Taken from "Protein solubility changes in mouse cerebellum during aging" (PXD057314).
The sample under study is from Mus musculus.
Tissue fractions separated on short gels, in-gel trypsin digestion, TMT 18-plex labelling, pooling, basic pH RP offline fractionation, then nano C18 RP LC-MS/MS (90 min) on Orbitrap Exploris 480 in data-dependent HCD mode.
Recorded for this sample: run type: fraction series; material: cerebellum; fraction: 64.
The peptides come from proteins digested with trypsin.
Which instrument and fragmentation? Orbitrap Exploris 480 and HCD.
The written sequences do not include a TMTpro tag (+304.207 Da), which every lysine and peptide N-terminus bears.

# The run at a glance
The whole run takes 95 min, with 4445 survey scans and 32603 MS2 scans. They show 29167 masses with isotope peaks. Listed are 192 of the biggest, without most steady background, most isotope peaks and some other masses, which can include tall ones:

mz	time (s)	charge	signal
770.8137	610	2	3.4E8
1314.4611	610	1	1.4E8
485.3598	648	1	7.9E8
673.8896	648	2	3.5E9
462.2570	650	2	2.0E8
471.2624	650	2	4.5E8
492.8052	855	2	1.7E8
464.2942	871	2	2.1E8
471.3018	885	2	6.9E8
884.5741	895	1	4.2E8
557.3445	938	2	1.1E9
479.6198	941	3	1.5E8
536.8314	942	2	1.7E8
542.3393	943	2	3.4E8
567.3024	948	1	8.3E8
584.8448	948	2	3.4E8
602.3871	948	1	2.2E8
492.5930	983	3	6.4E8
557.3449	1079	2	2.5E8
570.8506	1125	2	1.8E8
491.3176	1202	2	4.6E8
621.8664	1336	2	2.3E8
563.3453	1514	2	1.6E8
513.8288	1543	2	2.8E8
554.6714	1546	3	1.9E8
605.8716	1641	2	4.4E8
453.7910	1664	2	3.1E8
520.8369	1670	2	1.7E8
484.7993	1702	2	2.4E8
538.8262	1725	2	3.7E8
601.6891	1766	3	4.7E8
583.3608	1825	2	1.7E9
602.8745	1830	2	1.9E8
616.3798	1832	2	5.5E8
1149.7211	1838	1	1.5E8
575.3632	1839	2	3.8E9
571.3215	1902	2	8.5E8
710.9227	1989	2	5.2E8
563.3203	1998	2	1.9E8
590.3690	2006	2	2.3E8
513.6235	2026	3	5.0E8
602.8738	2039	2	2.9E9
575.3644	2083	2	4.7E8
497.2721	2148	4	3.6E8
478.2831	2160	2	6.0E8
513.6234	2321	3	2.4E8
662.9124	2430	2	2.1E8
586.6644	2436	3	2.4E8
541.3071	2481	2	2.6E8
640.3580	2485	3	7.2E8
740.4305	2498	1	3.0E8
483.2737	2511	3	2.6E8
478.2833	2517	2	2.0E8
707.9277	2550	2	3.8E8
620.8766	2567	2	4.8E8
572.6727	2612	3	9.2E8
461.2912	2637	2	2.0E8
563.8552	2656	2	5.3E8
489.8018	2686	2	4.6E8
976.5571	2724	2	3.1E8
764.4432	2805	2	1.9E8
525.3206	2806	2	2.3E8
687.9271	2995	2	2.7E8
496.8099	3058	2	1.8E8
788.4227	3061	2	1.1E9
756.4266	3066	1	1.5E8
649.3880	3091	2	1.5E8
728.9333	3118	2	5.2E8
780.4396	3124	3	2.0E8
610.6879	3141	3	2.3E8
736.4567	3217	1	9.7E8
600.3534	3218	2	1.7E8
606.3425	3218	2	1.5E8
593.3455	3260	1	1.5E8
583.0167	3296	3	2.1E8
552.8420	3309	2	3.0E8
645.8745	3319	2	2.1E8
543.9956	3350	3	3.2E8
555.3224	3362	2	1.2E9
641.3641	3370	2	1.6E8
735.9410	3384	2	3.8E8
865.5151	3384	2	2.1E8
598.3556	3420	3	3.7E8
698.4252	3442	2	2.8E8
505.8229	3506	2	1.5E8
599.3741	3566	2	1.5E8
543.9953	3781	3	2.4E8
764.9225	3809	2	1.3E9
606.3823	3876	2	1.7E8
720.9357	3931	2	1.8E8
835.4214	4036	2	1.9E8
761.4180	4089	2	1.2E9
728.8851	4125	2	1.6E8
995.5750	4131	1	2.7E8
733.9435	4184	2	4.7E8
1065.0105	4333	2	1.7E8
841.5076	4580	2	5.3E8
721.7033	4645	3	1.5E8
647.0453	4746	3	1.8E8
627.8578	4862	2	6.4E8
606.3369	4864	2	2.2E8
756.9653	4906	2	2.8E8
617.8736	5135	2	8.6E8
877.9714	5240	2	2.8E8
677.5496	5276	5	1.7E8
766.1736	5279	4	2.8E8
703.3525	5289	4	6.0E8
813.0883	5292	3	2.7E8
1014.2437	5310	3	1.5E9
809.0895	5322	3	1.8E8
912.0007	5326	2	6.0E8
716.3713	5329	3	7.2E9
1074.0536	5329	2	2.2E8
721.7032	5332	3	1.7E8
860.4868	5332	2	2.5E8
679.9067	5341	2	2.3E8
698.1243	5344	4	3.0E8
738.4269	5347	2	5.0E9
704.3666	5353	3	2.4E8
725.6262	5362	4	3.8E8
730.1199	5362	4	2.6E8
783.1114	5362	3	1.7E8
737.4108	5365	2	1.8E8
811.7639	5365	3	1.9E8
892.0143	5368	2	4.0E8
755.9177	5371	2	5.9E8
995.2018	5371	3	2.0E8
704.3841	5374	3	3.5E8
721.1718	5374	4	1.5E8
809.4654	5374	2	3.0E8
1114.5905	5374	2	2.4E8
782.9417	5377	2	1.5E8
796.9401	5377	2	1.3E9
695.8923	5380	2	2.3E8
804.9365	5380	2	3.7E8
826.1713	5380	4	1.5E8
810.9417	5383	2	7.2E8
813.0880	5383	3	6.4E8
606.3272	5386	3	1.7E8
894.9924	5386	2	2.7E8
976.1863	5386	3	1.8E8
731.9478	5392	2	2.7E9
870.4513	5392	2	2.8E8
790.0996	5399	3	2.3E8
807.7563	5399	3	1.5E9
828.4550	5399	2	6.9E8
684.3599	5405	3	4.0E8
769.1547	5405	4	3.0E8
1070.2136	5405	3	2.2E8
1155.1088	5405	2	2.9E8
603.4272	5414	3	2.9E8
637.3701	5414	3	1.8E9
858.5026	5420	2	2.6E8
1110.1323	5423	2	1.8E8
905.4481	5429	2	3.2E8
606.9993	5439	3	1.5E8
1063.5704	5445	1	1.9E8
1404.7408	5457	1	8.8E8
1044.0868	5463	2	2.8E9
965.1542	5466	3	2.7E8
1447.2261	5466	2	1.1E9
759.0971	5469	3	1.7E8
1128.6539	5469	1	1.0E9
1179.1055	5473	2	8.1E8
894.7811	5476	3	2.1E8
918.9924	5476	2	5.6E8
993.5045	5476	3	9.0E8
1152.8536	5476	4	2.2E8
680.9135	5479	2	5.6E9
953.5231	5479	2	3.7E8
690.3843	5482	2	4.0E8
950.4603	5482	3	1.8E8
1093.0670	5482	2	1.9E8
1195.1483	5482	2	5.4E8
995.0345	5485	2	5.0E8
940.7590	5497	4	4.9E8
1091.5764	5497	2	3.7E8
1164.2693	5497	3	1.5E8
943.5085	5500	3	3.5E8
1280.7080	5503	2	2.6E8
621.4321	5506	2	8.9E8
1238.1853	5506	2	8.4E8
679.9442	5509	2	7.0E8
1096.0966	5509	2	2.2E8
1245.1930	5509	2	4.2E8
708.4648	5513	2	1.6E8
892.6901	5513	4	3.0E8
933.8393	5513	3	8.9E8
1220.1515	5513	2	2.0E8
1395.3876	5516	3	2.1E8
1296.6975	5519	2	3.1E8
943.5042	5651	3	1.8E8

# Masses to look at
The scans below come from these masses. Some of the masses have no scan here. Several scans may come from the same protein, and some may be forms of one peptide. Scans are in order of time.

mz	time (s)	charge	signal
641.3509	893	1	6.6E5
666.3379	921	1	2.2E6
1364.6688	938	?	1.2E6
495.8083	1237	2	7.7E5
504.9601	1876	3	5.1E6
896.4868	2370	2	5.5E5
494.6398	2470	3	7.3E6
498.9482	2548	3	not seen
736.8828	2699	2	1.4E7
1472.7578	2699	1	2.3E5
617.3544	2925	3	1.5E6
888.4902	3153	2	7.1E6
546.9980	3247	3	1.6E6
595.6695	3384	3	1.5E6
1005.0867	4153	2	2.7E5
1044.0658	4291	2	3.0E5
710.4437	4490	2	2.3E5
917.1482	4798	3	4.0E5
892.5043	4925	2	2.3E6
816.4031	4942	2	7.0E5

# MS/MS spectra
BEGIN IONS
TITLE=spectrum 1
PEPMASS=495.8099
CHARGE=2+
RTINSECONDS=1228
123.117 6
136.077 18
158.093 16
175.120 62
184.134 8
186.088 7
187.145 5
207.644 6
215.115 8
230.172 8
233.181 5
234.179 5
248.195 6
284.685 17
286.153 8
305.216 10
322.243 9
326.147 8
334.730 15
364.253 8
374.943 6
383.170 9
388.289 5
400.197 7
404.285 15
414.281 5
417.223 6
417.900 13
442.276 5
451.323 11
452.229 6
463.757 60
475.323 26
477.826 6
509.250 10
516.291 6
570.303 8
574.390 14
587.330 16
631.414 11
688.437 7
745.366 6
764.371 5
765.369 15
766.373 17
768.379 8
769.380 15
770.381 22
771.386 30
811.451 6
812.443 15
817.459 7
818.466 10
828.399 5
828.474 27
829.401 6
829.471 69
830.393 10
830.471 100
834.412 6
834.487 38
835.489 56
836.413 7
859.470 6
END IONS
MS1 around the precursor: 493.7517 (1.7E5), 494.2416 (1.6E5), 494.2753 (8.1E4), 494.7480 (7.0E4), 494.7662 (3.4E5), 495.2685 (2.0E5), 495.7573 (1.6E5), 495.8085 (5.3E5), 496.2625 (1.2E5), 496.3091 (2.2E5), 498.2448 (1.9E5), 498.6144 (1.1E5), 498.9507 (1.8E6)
Annotated peaks: 158.09 is y1-17, 175.12 is y1, 286.15 is y2-17, 305.22 is tag ion, 400.20 is y4-17, 404.29 is b1, 417.22 is y4, 475.32 is b2, 516.29 is y5, 570.30 is y6-17, 574.39 is b3, 587.33 is y6, 631.41 is b4, 688.44 is b5
Possible sequences:
1. VAVGGQR | 99%
Source protein: E3 ubiquitin-protein ligase MIB2 (Mib2, Q8R516)

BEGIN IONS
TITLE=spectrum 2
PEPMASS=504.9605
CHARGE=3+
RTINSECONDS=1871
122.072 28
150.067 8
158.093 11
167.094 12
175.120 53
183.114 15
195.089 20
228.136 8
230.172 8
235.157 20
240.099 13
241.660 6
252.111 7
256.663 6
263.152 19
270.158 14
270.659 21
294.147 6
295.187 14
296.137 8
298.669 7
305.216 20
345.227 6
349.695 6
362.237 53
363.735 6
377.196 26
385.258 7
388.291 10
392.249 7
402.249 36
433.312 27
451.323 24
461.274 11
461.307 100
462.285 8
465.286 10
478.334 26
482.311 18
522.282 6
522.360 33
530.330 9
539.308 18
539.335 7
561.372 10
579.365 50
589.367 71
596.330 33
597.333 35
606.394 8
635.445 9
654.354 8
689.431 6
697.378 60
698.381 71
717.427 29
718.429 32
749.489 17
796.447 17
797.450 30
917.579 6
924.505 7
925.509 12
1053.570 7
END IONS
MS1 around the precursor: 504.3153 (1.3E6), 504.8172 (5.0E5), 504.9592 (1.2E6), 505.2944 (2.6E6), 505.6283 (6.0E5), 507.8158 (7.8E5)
Annotated peaks: 158.09 is y1-17, 167.09 is int(GH-28), 175.12 is y1, 195.09 is int(GH), 228.14 is int(VQ), 252.11 is int(GHG), 270.16 is y5^2, 296.14 is int(TGH), 298.67 is y6^2, 305.22 is tag ion, 345.23 is y3, 362.24 is b1, 402.25 is y4, 433.31 is a2, 461.31 is b2, 522.28 is y5-17, 539.31 is y5, 561.37 is a3, 589.37 is b3, 596.33 is y6, 689.43 is a4, 697.38 is y7, 717.43 is b4, 796.45 is y8, 924.51 is y9
Possible sequences:
1. GVQQVTGHGGLR | 99%
Source protein: NADH dehydrogenase [ubiquinone] 1 alpha subcomplex subunit 12 (Ndufa12, Q7TMF3)

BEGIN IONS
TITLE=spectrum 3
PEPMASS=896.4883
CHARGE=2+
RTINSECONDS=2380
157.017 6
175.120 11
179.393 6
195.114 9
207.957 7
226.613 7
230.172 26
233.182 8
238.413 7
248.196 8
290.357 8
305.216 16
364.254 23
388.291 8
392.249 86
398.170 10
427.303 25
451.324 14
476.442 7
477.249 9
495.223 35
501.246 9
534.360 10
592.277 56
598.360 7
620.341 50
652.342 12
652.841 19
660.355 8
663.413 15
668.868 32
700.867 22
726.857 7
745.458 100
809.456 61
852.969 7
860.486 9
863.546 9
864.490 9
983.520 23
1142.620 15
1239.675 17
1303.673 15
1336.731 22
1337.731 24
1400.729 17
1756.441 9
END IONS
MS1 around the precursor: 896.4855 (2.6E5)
Annotated peaks: 305.22 is tag ion, 364.25 is a1, 392.25 is b1, 398.17 is int(PNAD), 451.32 is y1, 477.25 is int(PPPNA), 495.22 is int(PPNAD), 534.36 is y2-64, 592.28 is int(PPPNAD), 598.36 is y2, 620.34 is y9-64^2, 652.34 is y9^2, 652.84 is y9^2 isotope, 668.87 is y10-64^2, 700.87 is y10^2, 745.46 is y4-64, 809.46 is y4, 860.49 is y5-64, 864.49 is p-64^2, 983.52 is b7, 1142.62 is y8-64, 1239.68 is y9-64, 1303.67 is y9, 1336.73 is y10-64, 1337.73 is y10-64 isotope, 1400.73 is y10
Possible sequences:
1. SPPPNADPNM(+15.99)K | 98%
Source protein: Far upstream element-binding protein 1 (Fubp1, Q91WJ8)

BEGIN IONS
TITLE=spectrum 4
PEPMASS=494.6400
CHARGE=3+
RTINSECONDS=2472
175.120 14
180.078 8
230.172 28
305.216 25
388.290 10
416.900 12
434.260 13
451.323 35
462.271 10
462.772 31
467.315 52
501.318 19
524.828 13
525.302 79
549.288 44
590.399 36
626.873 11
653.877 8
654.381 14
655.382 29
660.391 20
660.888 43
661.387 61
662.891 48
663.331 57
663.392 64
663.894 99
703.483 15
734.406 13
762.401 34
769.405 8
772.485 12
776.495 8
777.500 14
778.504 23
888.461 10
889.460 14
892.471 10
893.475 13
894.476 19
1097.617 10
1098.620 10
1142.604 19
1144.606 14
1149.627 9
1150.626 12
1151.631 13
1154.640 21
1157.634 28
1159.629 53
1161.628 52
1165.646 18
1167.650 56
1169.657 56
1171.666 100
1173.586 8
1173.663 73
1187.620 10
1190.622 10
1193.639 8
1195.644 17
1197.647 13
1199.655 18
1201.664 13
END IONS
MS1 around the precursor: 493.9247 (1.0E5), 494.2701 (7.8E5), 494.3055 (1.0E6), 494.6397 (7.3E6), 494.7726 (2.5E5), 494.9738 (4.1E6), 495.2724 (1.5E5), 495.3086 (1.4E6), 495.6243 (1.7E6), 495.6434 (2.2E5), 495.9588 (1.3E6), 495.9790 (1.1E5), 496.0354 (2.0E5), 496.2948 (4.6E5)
Annotated peaks: 305.22 is tag ion, 434.26 is b1, 451.32 is y1, 467.32 is y5^2, 524.83 is y6^2, 549.29 is b2, 590.40 is y2-17, 663.33 is b3, 703.48 is y3-17, 734.41 is a4, 762.40 is b4
Possible sequences:
1. EDNVIRK | 98%
Source protein: Integrin alpha-6 (Itga6, Q61739)

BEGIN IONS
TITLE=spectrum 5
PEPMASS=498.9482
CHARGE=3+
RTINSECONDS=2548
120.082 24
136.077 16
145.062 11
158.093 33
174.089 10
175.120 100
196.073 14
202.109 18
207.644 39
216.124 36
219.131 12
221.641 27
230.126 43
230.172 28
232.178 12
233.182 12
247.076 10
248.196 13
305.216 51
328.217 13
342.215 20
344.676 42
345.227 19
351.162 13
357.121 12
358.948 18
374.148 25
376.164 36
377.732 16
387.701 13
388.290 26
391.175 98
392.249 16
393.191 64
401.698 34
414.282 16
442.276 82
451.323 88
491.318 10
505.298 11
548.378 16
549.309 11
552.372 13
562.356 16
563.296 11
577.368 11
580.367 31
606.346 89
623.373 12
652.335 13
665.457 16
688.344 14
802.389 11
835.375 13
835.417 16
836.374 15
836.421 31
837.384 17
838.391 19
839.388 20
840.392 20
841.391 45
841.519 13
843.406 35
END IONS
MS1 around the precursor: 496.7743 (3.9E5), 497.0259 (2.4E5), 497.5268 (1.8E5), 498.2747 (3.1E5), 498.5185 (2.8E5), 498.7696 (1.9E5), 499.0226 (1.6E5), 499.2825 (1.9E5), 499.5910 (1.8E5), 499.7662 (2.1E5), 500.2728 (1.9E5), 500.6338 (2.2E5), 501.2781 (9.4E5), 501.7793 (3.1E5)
Annotated peaks: 221.64 is b1^2, 305.22 is tag ion, 344.68 is b3^2, 401.70 is b4^2, 414.28 is a1, 442.28 is b1, 451.32 is y1, 562.36 is y2-18, 580.37 is y2, 688.34 is b3, 802.39 is b4
Possible sequences:
1. HMDNLEK | 95%
Source protein: Integrin alpha-6 (Itga6, Q61739)

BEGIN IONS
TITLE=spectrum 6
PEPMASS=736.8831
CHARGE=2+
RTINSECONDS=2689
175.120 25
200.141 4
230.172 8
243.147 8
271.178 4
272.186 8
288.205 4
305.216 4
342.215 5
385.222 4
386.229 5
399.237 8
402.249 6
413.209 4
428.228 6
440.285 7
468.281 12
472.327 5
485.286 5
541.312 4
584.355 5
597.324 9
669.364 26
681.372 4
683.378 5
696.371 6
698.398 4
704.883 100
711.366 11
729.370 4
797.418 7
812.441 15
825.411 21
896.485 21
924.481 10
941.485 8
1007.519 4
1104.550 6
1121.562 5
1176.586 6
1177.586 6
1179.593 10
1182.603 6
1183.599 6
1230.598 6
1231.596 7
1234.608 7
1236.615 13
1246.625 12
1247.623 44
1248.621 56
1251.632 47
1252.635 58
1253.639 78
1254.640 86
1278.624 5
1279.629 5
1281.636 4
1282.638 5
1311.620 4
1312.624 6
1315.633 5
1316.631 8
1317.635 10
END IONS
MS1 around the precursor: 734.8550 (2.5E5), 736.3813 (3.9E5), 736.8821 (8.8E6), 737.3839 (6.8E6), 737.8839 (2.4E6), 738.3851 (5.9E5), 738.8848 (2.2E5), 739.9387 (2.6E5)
Annotated peaks: 175.12 is y1, 271.18 is y2-17, 288.21 is y2, 305.22 is tag ion, 385.22 is y3-17, 402.25 is y3, 440.29 is a1, 468.28 is b1, 485.29 is y4-64, 584.36 is y5-64, 597.32 is b2, 683.38 is a3, 698.40 is y6-64, 704.88 is p-64^2, 711.37 is b3, 797.42 is a4, 812.44 is y7-64, 825.41 is b4, 896.49 is a5, 924.48 is b5, 941.49 is y8-64, 1007.52 is b6-64, 1121.56 is b7-64
Possible sequences:
1. YENNVM(+15.99)NIR | 90%
Source protein: Protein phosphatase 3 catalytic subunit alpha (Ppp3ca, P63328) (or a close relative)

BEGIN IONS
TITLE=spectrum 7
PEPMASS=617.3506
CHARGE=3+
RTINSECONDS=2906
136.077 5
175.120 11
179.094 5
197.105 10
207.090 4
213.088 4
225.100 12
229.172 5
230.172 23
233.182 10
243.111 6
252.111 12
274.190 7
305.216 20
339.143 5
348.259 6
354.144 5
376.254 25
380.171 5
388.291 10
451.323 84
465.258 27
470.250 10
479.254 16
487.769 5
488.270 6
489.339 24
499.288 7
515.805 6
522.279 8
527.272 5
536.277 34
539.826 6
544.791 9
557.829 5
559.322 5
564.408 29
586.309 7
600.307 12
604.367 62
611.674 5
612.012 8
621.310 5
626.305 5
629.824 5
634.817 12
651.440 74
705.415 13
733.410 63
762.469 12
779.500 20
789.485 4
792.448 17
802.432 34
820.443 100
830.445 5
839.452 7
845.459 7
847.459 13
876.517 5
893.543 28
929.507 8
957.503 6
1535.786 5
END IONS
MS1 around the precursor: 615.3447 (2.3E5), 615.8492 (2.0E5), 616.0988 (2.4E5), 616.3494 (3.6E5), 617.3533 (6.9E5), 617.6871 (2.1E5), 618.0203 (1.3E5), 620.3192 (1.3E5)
Annotated peaks: 197.11 is int(SH-28), 207.09 is int(SH-18), 225.10 is int(SH), 243.11 is int(NQ), 252.11 is int(HN), 305.22 is tag ion, 339.14 is int(SHN), 348.26 is a1, 354.14 is int(ESH), 376.25 is b1, 380.17 is int(HNQ), 451.32 is y1, 470.25 is b6-18^2, 479.25 is b6^2, 489.34 is b2, 515.81 is y6^2, 527.27 is b7-18^2, 536.28 is b7^2, 559.32 is y7^2, 564.41 is y2, 600.31 is b8^2, 604.37 is b3, 611.67 is p-17^3, 612.01 is p-17^3 isotope, 634.82 is b9-18^2, 651.44 is y3, 705.42 is a4, 733.41 is b4, 762.47 is y4-17, 779.50 is y4, 792.45 is a5, 802.43 is b5-18, 820.44 is b5, 876.52 is y5-17, 893.54 is y5, 929.51 is a6, 957.50 is b6
Possible sequences:
1. ALDESHNQSLK | 99%
Source protein: Serine/threonine-protein kinase 10 (Stk10, O55098)

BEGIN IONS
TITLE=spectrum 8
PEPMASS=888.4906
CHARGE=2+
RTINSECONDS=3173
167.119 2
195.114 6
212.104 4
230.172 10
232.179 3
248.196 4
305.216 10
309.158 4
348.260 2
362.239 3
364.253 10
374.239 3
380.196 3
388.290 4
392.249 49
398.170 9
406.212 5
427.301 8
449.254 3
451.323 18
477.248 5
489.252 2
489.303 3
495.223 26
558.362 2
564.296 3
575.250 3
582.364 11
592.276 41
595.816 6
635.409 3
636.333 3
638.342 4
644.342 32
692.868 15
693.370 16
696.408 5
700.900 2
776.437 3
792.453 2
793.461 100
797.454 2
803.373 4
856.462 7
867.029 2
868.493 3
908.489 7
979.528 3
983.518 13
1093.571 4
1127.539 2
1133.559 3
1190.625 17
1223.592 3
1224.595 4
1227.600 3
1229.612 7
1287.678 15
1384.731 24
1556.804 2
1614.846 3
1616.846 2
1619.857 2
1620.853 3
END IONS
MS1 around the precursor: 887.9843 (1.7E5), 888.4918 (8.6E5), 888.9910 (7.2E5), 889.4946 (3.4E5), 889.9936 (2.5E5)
Relative to scan 3, this peptide measures about 16.00 Da lighter. Recurring here: that scan's b1, b7 and y1. Moved by the same mass, divided by the ion's charge: that scan's y2 to 582.36, y4 to 793.46, y9 to 1287.68, y9^2 to 644.34, y10 to 1384.73.
Annotated peaks: 167.12 is int(PP-28), 195.11 is int(PP), 212.10 is int(PN), 305.22 is tag ion, 309.16 is int(PPN), 364.25 is a1, 380.20 is int(PPNA), 392.25 is b1, 398.17 is int(PNAD), 406.21 is int(PPPN), 451.32 is y1, 477.25 is int(PPPNA), 489.30 is b2, 495.22 is int(PPNAD), 558.36 is a3, 582.36 is y2, 592.28 is int(PPPNAD), 595.82 is y8^2, 644.34 is y9^2, 692.87 is y10^2, 693.37 is y10^2 isotope, 696.41 is y3, 776.44 is y4-17, 793.46 is y4, 797.45 is b5, 868.49 is b6, 908.49 is y5, 979.53 is y6, 983.52 is b7, 1093.57 is y7, 1190.63 is y8, 1287.68 is y9, 1384.73 is y10
Possible sequences:
1. SPPPNADPNMK | 99%
Source protein: Far upstream element-binding protein 1 (Fubp1, Q91WJ8)

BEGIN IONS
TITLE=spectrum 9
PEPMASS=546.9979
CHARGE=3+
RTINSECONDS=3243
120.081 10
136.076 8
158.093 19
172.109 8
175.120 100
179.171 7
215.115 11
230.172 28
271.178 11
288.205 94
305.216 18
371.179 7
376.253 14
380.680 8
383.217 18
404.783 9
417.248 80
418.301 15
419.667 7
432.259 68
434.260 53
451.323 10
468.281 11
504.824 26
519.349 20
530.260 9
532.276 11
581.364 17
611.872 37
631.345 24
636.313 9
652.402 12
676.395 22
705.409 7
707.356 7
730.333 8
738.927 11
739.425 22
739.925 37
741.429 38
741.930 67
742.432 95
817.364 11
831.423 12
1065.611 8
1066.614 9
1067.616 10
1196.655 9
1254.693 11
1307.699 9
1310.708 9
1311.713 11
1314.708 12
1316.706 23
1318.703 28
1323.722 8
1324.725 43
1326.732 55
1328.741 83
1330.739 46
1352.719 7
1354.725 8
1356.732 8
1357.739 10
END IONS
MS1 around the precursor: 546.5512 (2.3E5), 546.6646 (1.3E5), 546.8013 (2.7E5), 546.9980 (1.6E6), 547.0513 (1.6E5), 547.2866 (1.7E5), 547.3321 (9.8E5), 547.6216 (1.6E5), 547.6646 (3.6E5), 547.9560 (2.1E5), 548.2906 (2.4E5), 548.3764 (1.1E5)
Annotated peaks: 158.09 is y1-17, 175.12 is y1, 271.18 is y2-17, 288.21 is y2, 305.22 is tag ion, 376.25 is b1, 404.78 is b2^2, 417.25 is y3, 504.82 is b4^2, 532.28 is y4, 611.87 is b6^2, 631.35 is y5, 676.40 is b7^2, 831.42 is y7
Possible sequences:
1. AKAEVDELR | 99%
Source protein: E3 ubiquitin-protein ligase BRE1B (Rnf40, Q3U319)

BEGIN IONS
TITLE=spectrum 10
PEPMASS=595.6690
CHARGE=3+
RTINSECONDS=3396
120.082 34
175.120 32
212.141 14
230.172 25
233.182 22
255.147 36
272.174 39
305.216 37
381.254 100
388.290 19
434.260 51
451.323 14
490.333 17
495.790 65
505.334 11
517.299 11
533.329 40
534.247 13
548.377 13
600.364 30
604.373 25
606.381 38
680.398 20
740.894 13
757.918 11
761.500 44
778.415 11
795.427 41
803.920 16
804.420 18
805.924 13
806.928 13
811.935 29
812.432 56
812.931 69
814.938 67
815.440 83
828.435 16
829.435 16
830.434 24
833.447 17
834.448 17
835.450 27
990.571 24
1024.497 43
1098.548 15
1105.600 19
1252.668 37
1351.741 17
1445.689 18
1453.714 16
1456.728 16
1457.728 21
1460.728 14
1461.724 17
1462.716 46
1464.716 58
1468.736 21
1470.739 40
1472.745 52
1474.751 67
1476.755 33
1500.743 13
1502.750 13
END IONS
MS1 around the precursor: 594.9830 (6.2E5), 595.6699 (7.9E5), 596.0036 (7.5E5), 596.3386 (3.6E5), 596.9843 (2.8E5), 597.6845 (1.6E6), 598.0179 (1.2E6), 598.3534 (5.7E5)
Annotated peaks: 120.08 is Imm-F, 175.12 is y1, 255.15 is y2-17, 272.17 is y2, 305.22 is tag ion, 381.25 is y4^2, 434.26 is b1, 495.79 is y6^2, 505.33 is a2, 533.33 is b2, 680.40 is b3, 761.50 is y4, 795.43 is b4, 990.57 is y6, 1024.50 is b6, 1105.60 is y7, 1252.67 is y8, 1351.74 is y9
Possible sequences:
1. EVFDNDGKPR | 99%
Source protein: Protein phosphatase 3 catalytic subunit alpha (Ppp3ca, P63328)

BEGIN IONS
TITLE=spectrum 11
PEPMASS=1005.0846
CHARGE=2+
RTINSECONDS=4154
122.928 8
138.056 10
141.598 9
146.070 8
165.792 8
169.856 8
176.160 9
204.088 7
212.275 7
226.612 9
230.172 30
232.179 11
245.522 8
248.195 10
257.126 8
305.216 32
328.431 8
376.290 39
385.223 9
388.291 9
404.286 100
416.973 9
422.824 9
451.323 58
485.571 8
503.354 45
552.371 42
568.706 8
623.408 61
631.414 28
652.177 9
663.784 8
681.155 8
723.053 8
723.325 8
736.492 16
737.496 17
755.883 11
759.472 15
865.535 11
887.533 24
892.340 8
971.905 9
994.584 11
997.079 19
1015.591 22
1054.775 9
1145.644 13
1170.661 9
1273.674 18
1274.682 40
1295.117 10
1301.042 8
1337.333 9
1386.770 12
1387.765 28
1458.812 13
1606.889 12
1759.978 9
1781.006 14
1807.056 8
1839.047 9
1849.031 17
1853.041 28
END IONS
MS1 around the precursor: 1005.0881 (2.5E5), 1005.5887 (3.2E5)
Annotated peaks: 257.13 is int(QQ), 305.22 is tag ion, 376.29 is a1, 404.29 is b1, 451.32 is y1, 503.35 is b2, 552.37 is y2, 623.41 is y3, 631.41 is b3, 736.49 is y4, 759.47 is b4, 865.54 is y5, 887.53 is b5, 994.58 is y6, 1015.59 is b6, 1273.67 is b8, 1386.77 is b9
Possible sequences:
1. VVQQQQEEIATK | 99%
Source protein: Integrator complex subunit 4 (Ints4, Q8CIM8)

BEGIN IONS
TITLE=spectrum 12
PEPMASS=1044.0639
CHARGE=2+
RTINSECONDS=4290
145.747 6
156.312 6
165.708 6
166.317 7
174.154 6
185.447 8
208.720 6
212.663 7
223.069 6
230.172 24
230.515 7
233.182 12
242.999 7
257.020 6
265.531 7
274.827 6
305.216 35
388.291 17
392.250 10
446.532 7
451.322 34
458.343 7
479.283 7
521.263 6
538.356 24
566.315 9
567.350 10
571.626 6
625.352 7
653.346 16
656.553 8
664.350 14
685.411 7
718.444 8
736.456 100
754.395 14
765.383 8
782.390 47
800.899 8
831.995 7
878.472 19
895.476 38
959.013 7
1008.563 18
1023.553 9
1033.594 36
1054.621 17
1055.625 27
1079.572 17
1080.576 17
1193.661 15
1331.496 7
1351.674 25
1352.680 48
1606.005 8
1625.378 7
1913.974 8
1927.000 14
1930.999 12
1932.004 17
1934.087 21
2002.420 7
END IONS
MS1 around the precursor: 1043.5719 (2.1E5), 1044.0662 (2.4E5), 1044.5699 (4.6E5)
Annotated peaks: 305.22 is tag ion, 392.25 is b1, 451.32 is y1, 479.28 is b2, 538.36 is y2, 566.32 is b3, 625.35 is a4, 653.35 is b4, 718.44 is y4-18, 736.46 is y4, 754.40 is a5, 782.39 is b5, 895.48 is b6, 1008.56 is b7, 1079.57 is y8, 1080.58 is y8 isotope, 1351.67 is b11
Possible sequences:
1. SSSSEILGGNDPTSK | 99%
Source protein: X-linked retinitis pigmentosa GTPase regulator (Rpgr, Q9R0X5)

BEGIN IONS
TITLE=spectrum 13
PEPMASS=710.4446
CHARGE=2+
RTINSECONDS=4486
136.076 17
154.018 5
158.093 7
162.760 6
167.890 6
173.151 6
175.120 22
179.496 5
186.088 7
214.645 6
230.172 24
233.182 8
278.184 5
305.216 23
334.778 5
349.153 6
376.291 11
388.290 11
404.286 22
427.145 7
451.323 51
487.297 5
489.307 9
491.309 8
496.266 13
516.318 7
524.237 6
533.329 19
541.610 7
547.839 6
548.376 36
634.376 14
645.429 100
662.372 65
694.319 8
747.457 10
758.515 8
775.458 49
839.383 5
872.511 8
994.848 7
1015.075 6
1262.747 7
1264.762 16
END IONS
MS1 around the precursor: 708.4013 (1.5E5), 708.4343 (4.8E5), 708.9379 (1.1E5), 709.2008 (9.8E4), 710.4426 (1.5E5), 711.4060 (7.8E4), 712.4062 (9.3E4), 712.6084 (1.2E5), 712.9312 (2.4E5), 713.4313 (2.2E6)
Annotated peaks: 305.22 is tag ion, 376.29 is a1, 404.29 is b1, 451.32 is y1, 533.33 is b2, 548.38 is y2, 634.38 is a3, 645.43 is y3, 662.37 is b3, 747.46 is a4, 758.52 is y4, 775.46 is b4, 872.51 is b5
Possible sequences:
1. VEELPPK | 99%
Source protein: Protein PRRC2A (Prrc2a, Q7TSC1) (or a close relative)

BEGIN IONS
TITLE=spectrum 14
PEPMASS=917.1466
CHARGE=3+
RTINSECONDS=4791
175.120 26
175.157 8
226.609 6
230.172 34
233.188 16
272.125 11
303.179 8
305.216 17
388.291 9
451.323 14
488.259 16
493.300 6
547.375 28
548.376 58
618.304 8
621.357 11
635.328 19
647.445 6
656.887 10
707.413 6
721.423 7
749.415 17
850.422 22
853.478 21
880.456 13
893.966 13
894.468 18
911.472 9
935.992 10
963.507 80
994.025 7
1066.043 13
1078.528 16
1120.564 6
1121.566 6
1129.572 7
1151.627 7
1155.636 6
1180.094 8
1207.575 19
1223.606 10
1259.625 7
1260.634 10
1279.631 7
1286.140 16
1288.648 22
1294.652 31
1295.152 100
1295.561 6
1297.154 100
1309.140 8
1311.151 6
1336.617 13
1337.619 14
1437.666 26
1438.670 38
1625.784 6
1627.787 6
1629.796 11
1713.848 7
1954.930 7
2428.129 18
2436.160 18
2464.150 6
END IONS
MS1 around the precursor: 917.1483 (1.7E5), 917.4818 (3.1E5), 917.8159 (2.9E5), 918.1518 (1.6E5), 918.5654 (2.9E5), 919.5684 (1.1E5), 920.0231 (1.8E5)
Annotated peaks: 175.12 is y1, 303.18 is y2, 305.22 is tag ion, 488.26 is y4, 493.30 is b2, 618.30 is y5-17, 621.36 is b3, 635.33 is y5, 656.89 is b6^2, 707.41 is b7^2, 721.42 is a4, 749.42 is b4, 850.42 is y7, 880.46 is b5, 893.97 is b10^2, 894.47 is b10^2 isotope, 911.47 is p-17^3, 963.51 is y8, 994.03 is b12^2, 1078.53 is y9, 1120.56 is y16-17^2, 1207.58 is y10, 1336.62 is y11, 1337.62 is y11 isotope, 1437.67 is y12, 1438.67 is y12 isotope
Possible sequences:
1. STQQMKTEEDLSQFGQQR | 99%
Source protein: Svs2 protein (Semg1, Q3B802)

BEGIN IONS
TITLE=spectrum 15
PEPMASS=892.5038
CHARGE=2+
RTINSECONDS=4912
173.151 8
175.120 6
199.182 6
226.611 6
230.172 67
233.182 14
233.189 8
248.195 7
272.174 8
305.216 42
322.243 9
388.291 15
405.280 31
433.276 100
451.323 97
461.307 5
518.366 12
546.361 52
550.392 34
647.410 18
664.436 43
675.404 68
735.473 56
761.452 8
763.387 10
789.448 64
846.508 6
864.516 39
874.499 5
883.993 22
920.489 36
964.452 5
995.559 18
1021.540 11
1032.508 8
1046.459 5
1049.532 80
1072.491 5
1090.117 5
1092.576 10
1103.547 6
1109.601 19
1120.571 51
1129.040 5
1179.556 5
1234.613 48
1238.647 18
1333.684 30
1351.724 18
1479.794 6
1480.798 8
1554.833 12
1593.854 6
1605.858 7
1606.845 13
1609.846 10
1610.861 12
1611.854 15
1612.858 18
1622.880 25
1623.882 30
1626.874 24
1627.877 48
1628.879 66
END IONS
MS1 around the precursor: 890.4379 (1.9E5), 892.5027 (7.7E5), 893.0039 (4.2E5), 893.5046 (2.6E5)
Annotated peaks: 305.22 is tag ion, 405.28 is a1, 433.28 is b1, 451.32 is y1, 518.37 is a2, 546.36 is b2, 550.39 is y2, 647.41 is a3, 664.44 is y3, 675.40 is b3, 735.47 is y4, 761.45 is a4, 789.45 is b4, 846.51 is y5-18, 864.52 is y5, 883.99 is p-17^2, 920.49 is b5, 995.56 is y6, 1021.54 is a6, 1032.51 is b6-17, 1049.53 is b6, 1092.58 is y7-17, 1103.55 is b7-17, 1109.60 is y7, 1120.57 is b7, 1234.61 is b8, 1238.65 is y8, 1333.68 is b9, 1351.72 is y9
Possible sequences:
1. QLENMEANVK | 99%
Source protein: Cyclin-T1 (Ccnt1, Q9QWV9)

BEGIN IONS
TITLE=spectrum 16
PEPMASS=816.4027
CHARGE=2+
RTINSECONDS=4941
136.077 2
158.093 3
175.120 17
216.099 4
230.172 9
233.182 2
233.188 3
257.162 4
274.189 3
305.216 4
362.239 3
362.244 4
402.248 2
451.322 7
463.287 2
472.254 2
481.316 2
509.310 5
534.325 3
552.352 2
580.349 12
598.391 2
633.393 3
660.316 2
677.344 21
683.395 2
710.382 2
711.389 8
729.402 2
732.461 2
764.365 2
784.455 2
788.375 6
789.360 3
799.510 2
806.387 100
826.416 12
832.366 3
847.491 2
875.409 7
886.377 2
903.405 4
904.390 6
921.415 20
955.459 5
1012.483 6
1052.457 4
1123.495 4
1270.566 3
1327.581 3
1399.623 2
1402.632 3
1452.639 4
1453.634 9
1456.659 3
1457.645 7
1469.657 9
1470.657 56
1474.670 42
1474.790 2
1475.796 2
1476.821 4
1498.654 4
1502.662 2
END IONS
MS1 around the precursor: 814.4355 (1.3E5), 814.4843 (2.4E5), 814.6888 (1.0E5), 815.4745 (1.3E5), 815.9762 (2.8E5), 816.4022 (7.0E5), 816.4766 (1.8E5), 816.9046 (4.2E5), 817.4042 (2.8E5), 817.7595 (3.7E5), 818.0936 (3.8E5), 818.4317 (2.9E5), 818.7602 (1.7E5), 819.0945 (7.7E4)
Annotated peaks: 158.09 is y1-17, 175.12 is y1, 216.10 is int(SQ), 257.16 is y2-17, 274.19 is y2, 305.22 is tag ion, 362.24 is b1, 402.25 is y3, 472.25 is y4-17, 481.32 is a2, 509.31 is b2, 552.35 is a3, 580.35 is b3, 660.32 is y6-17, 677.34 is y6, 683.40 is a4, 711.39 is b4, 788.38 is y7-18, 789.36 is y7-17, 806.39 is y7, 826.42 is b5, 903.41 is y8-18, 904.39 is y8-17, 921.42 is y8, 955.46 is b6, 1012.48 is b7, 1052.46 is y9, 1123.50 is y10, 1270.57 is y11
Possible sequences:
1. GFAMDEGMSQVR | 99%
Source protein: Svs2 protein (Semg1, Q3B802)

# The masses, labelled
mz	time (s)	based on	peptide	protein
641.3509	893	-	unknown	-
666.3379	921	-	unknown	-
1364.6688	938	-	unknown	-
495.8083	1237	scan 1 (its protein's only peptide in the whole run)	VAVGGQR	Mib2 (rests on one peptide)
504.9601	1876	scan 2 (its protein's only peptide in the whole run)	GVQQVTGHGGLR	Ndufa12 (rests on one peptide)
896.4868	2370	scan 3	SPPPNADPNM(+15.99)K	Fubp1
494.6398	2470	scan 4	EDNVIRK	Itga6
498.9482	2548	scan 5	HMDNLEK	Itga6
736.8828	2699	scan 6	YENNVM(+15.99)NIR	Ppp3ca (or a close relative)
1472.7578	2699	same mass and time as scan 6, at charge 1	YENNVM(+15.99)NIR	Ppp3ca (or a close relative)
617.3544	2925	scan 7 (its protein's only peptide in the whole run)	ALDESHNQSLK	Stk10 (rests on one peptide)
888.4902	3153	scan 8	SPPPNADPNMK	Fubp1
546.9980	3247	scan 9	AKAEVDELR	Rnf40
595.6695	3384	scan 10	EVFDNDGKPR	Ppp3ca
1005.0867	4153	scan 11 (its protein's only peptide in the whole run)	VVQQQQEEIATK	Ints4 (rests on one peptide)
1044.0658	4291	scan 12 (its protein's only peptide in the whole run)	SSSSEILGGNDPTSK	Rpgr (rests on one peptide)
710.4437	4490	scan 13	VEELPPK	Prrc2a (or a close relative)
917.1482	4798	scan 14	STQQMKTEEDLSQFGQQR	Semg1
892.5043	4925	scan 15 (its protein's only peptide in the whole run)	QLENMEANVK	Ccnt1 (rests on one peptide)
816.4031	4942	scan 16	GFAMDEGMSQVR	Semg1

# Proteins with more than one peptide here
- Scans 4 and 5: 2 peptides of Integrin alpha-6 (Itga6, Q61739). These scans cover residues 30-36 and 1071-1077 of its 1091 residues.
- Scans 6 and 10: 2 peptides of Protein phosphatase 3 catalytic subunit alpha (Ppp3ca, P63328). These scans cover residues 33-42 and 324-332 of its 521 residues. 1 of the peptides could also come from a close relative.
- Scans 14 and 16: 2 peptides of Svs2 protein (Semg1, Q3B802). These scans cover residues 284-295 and 309-326 of its 409 residues.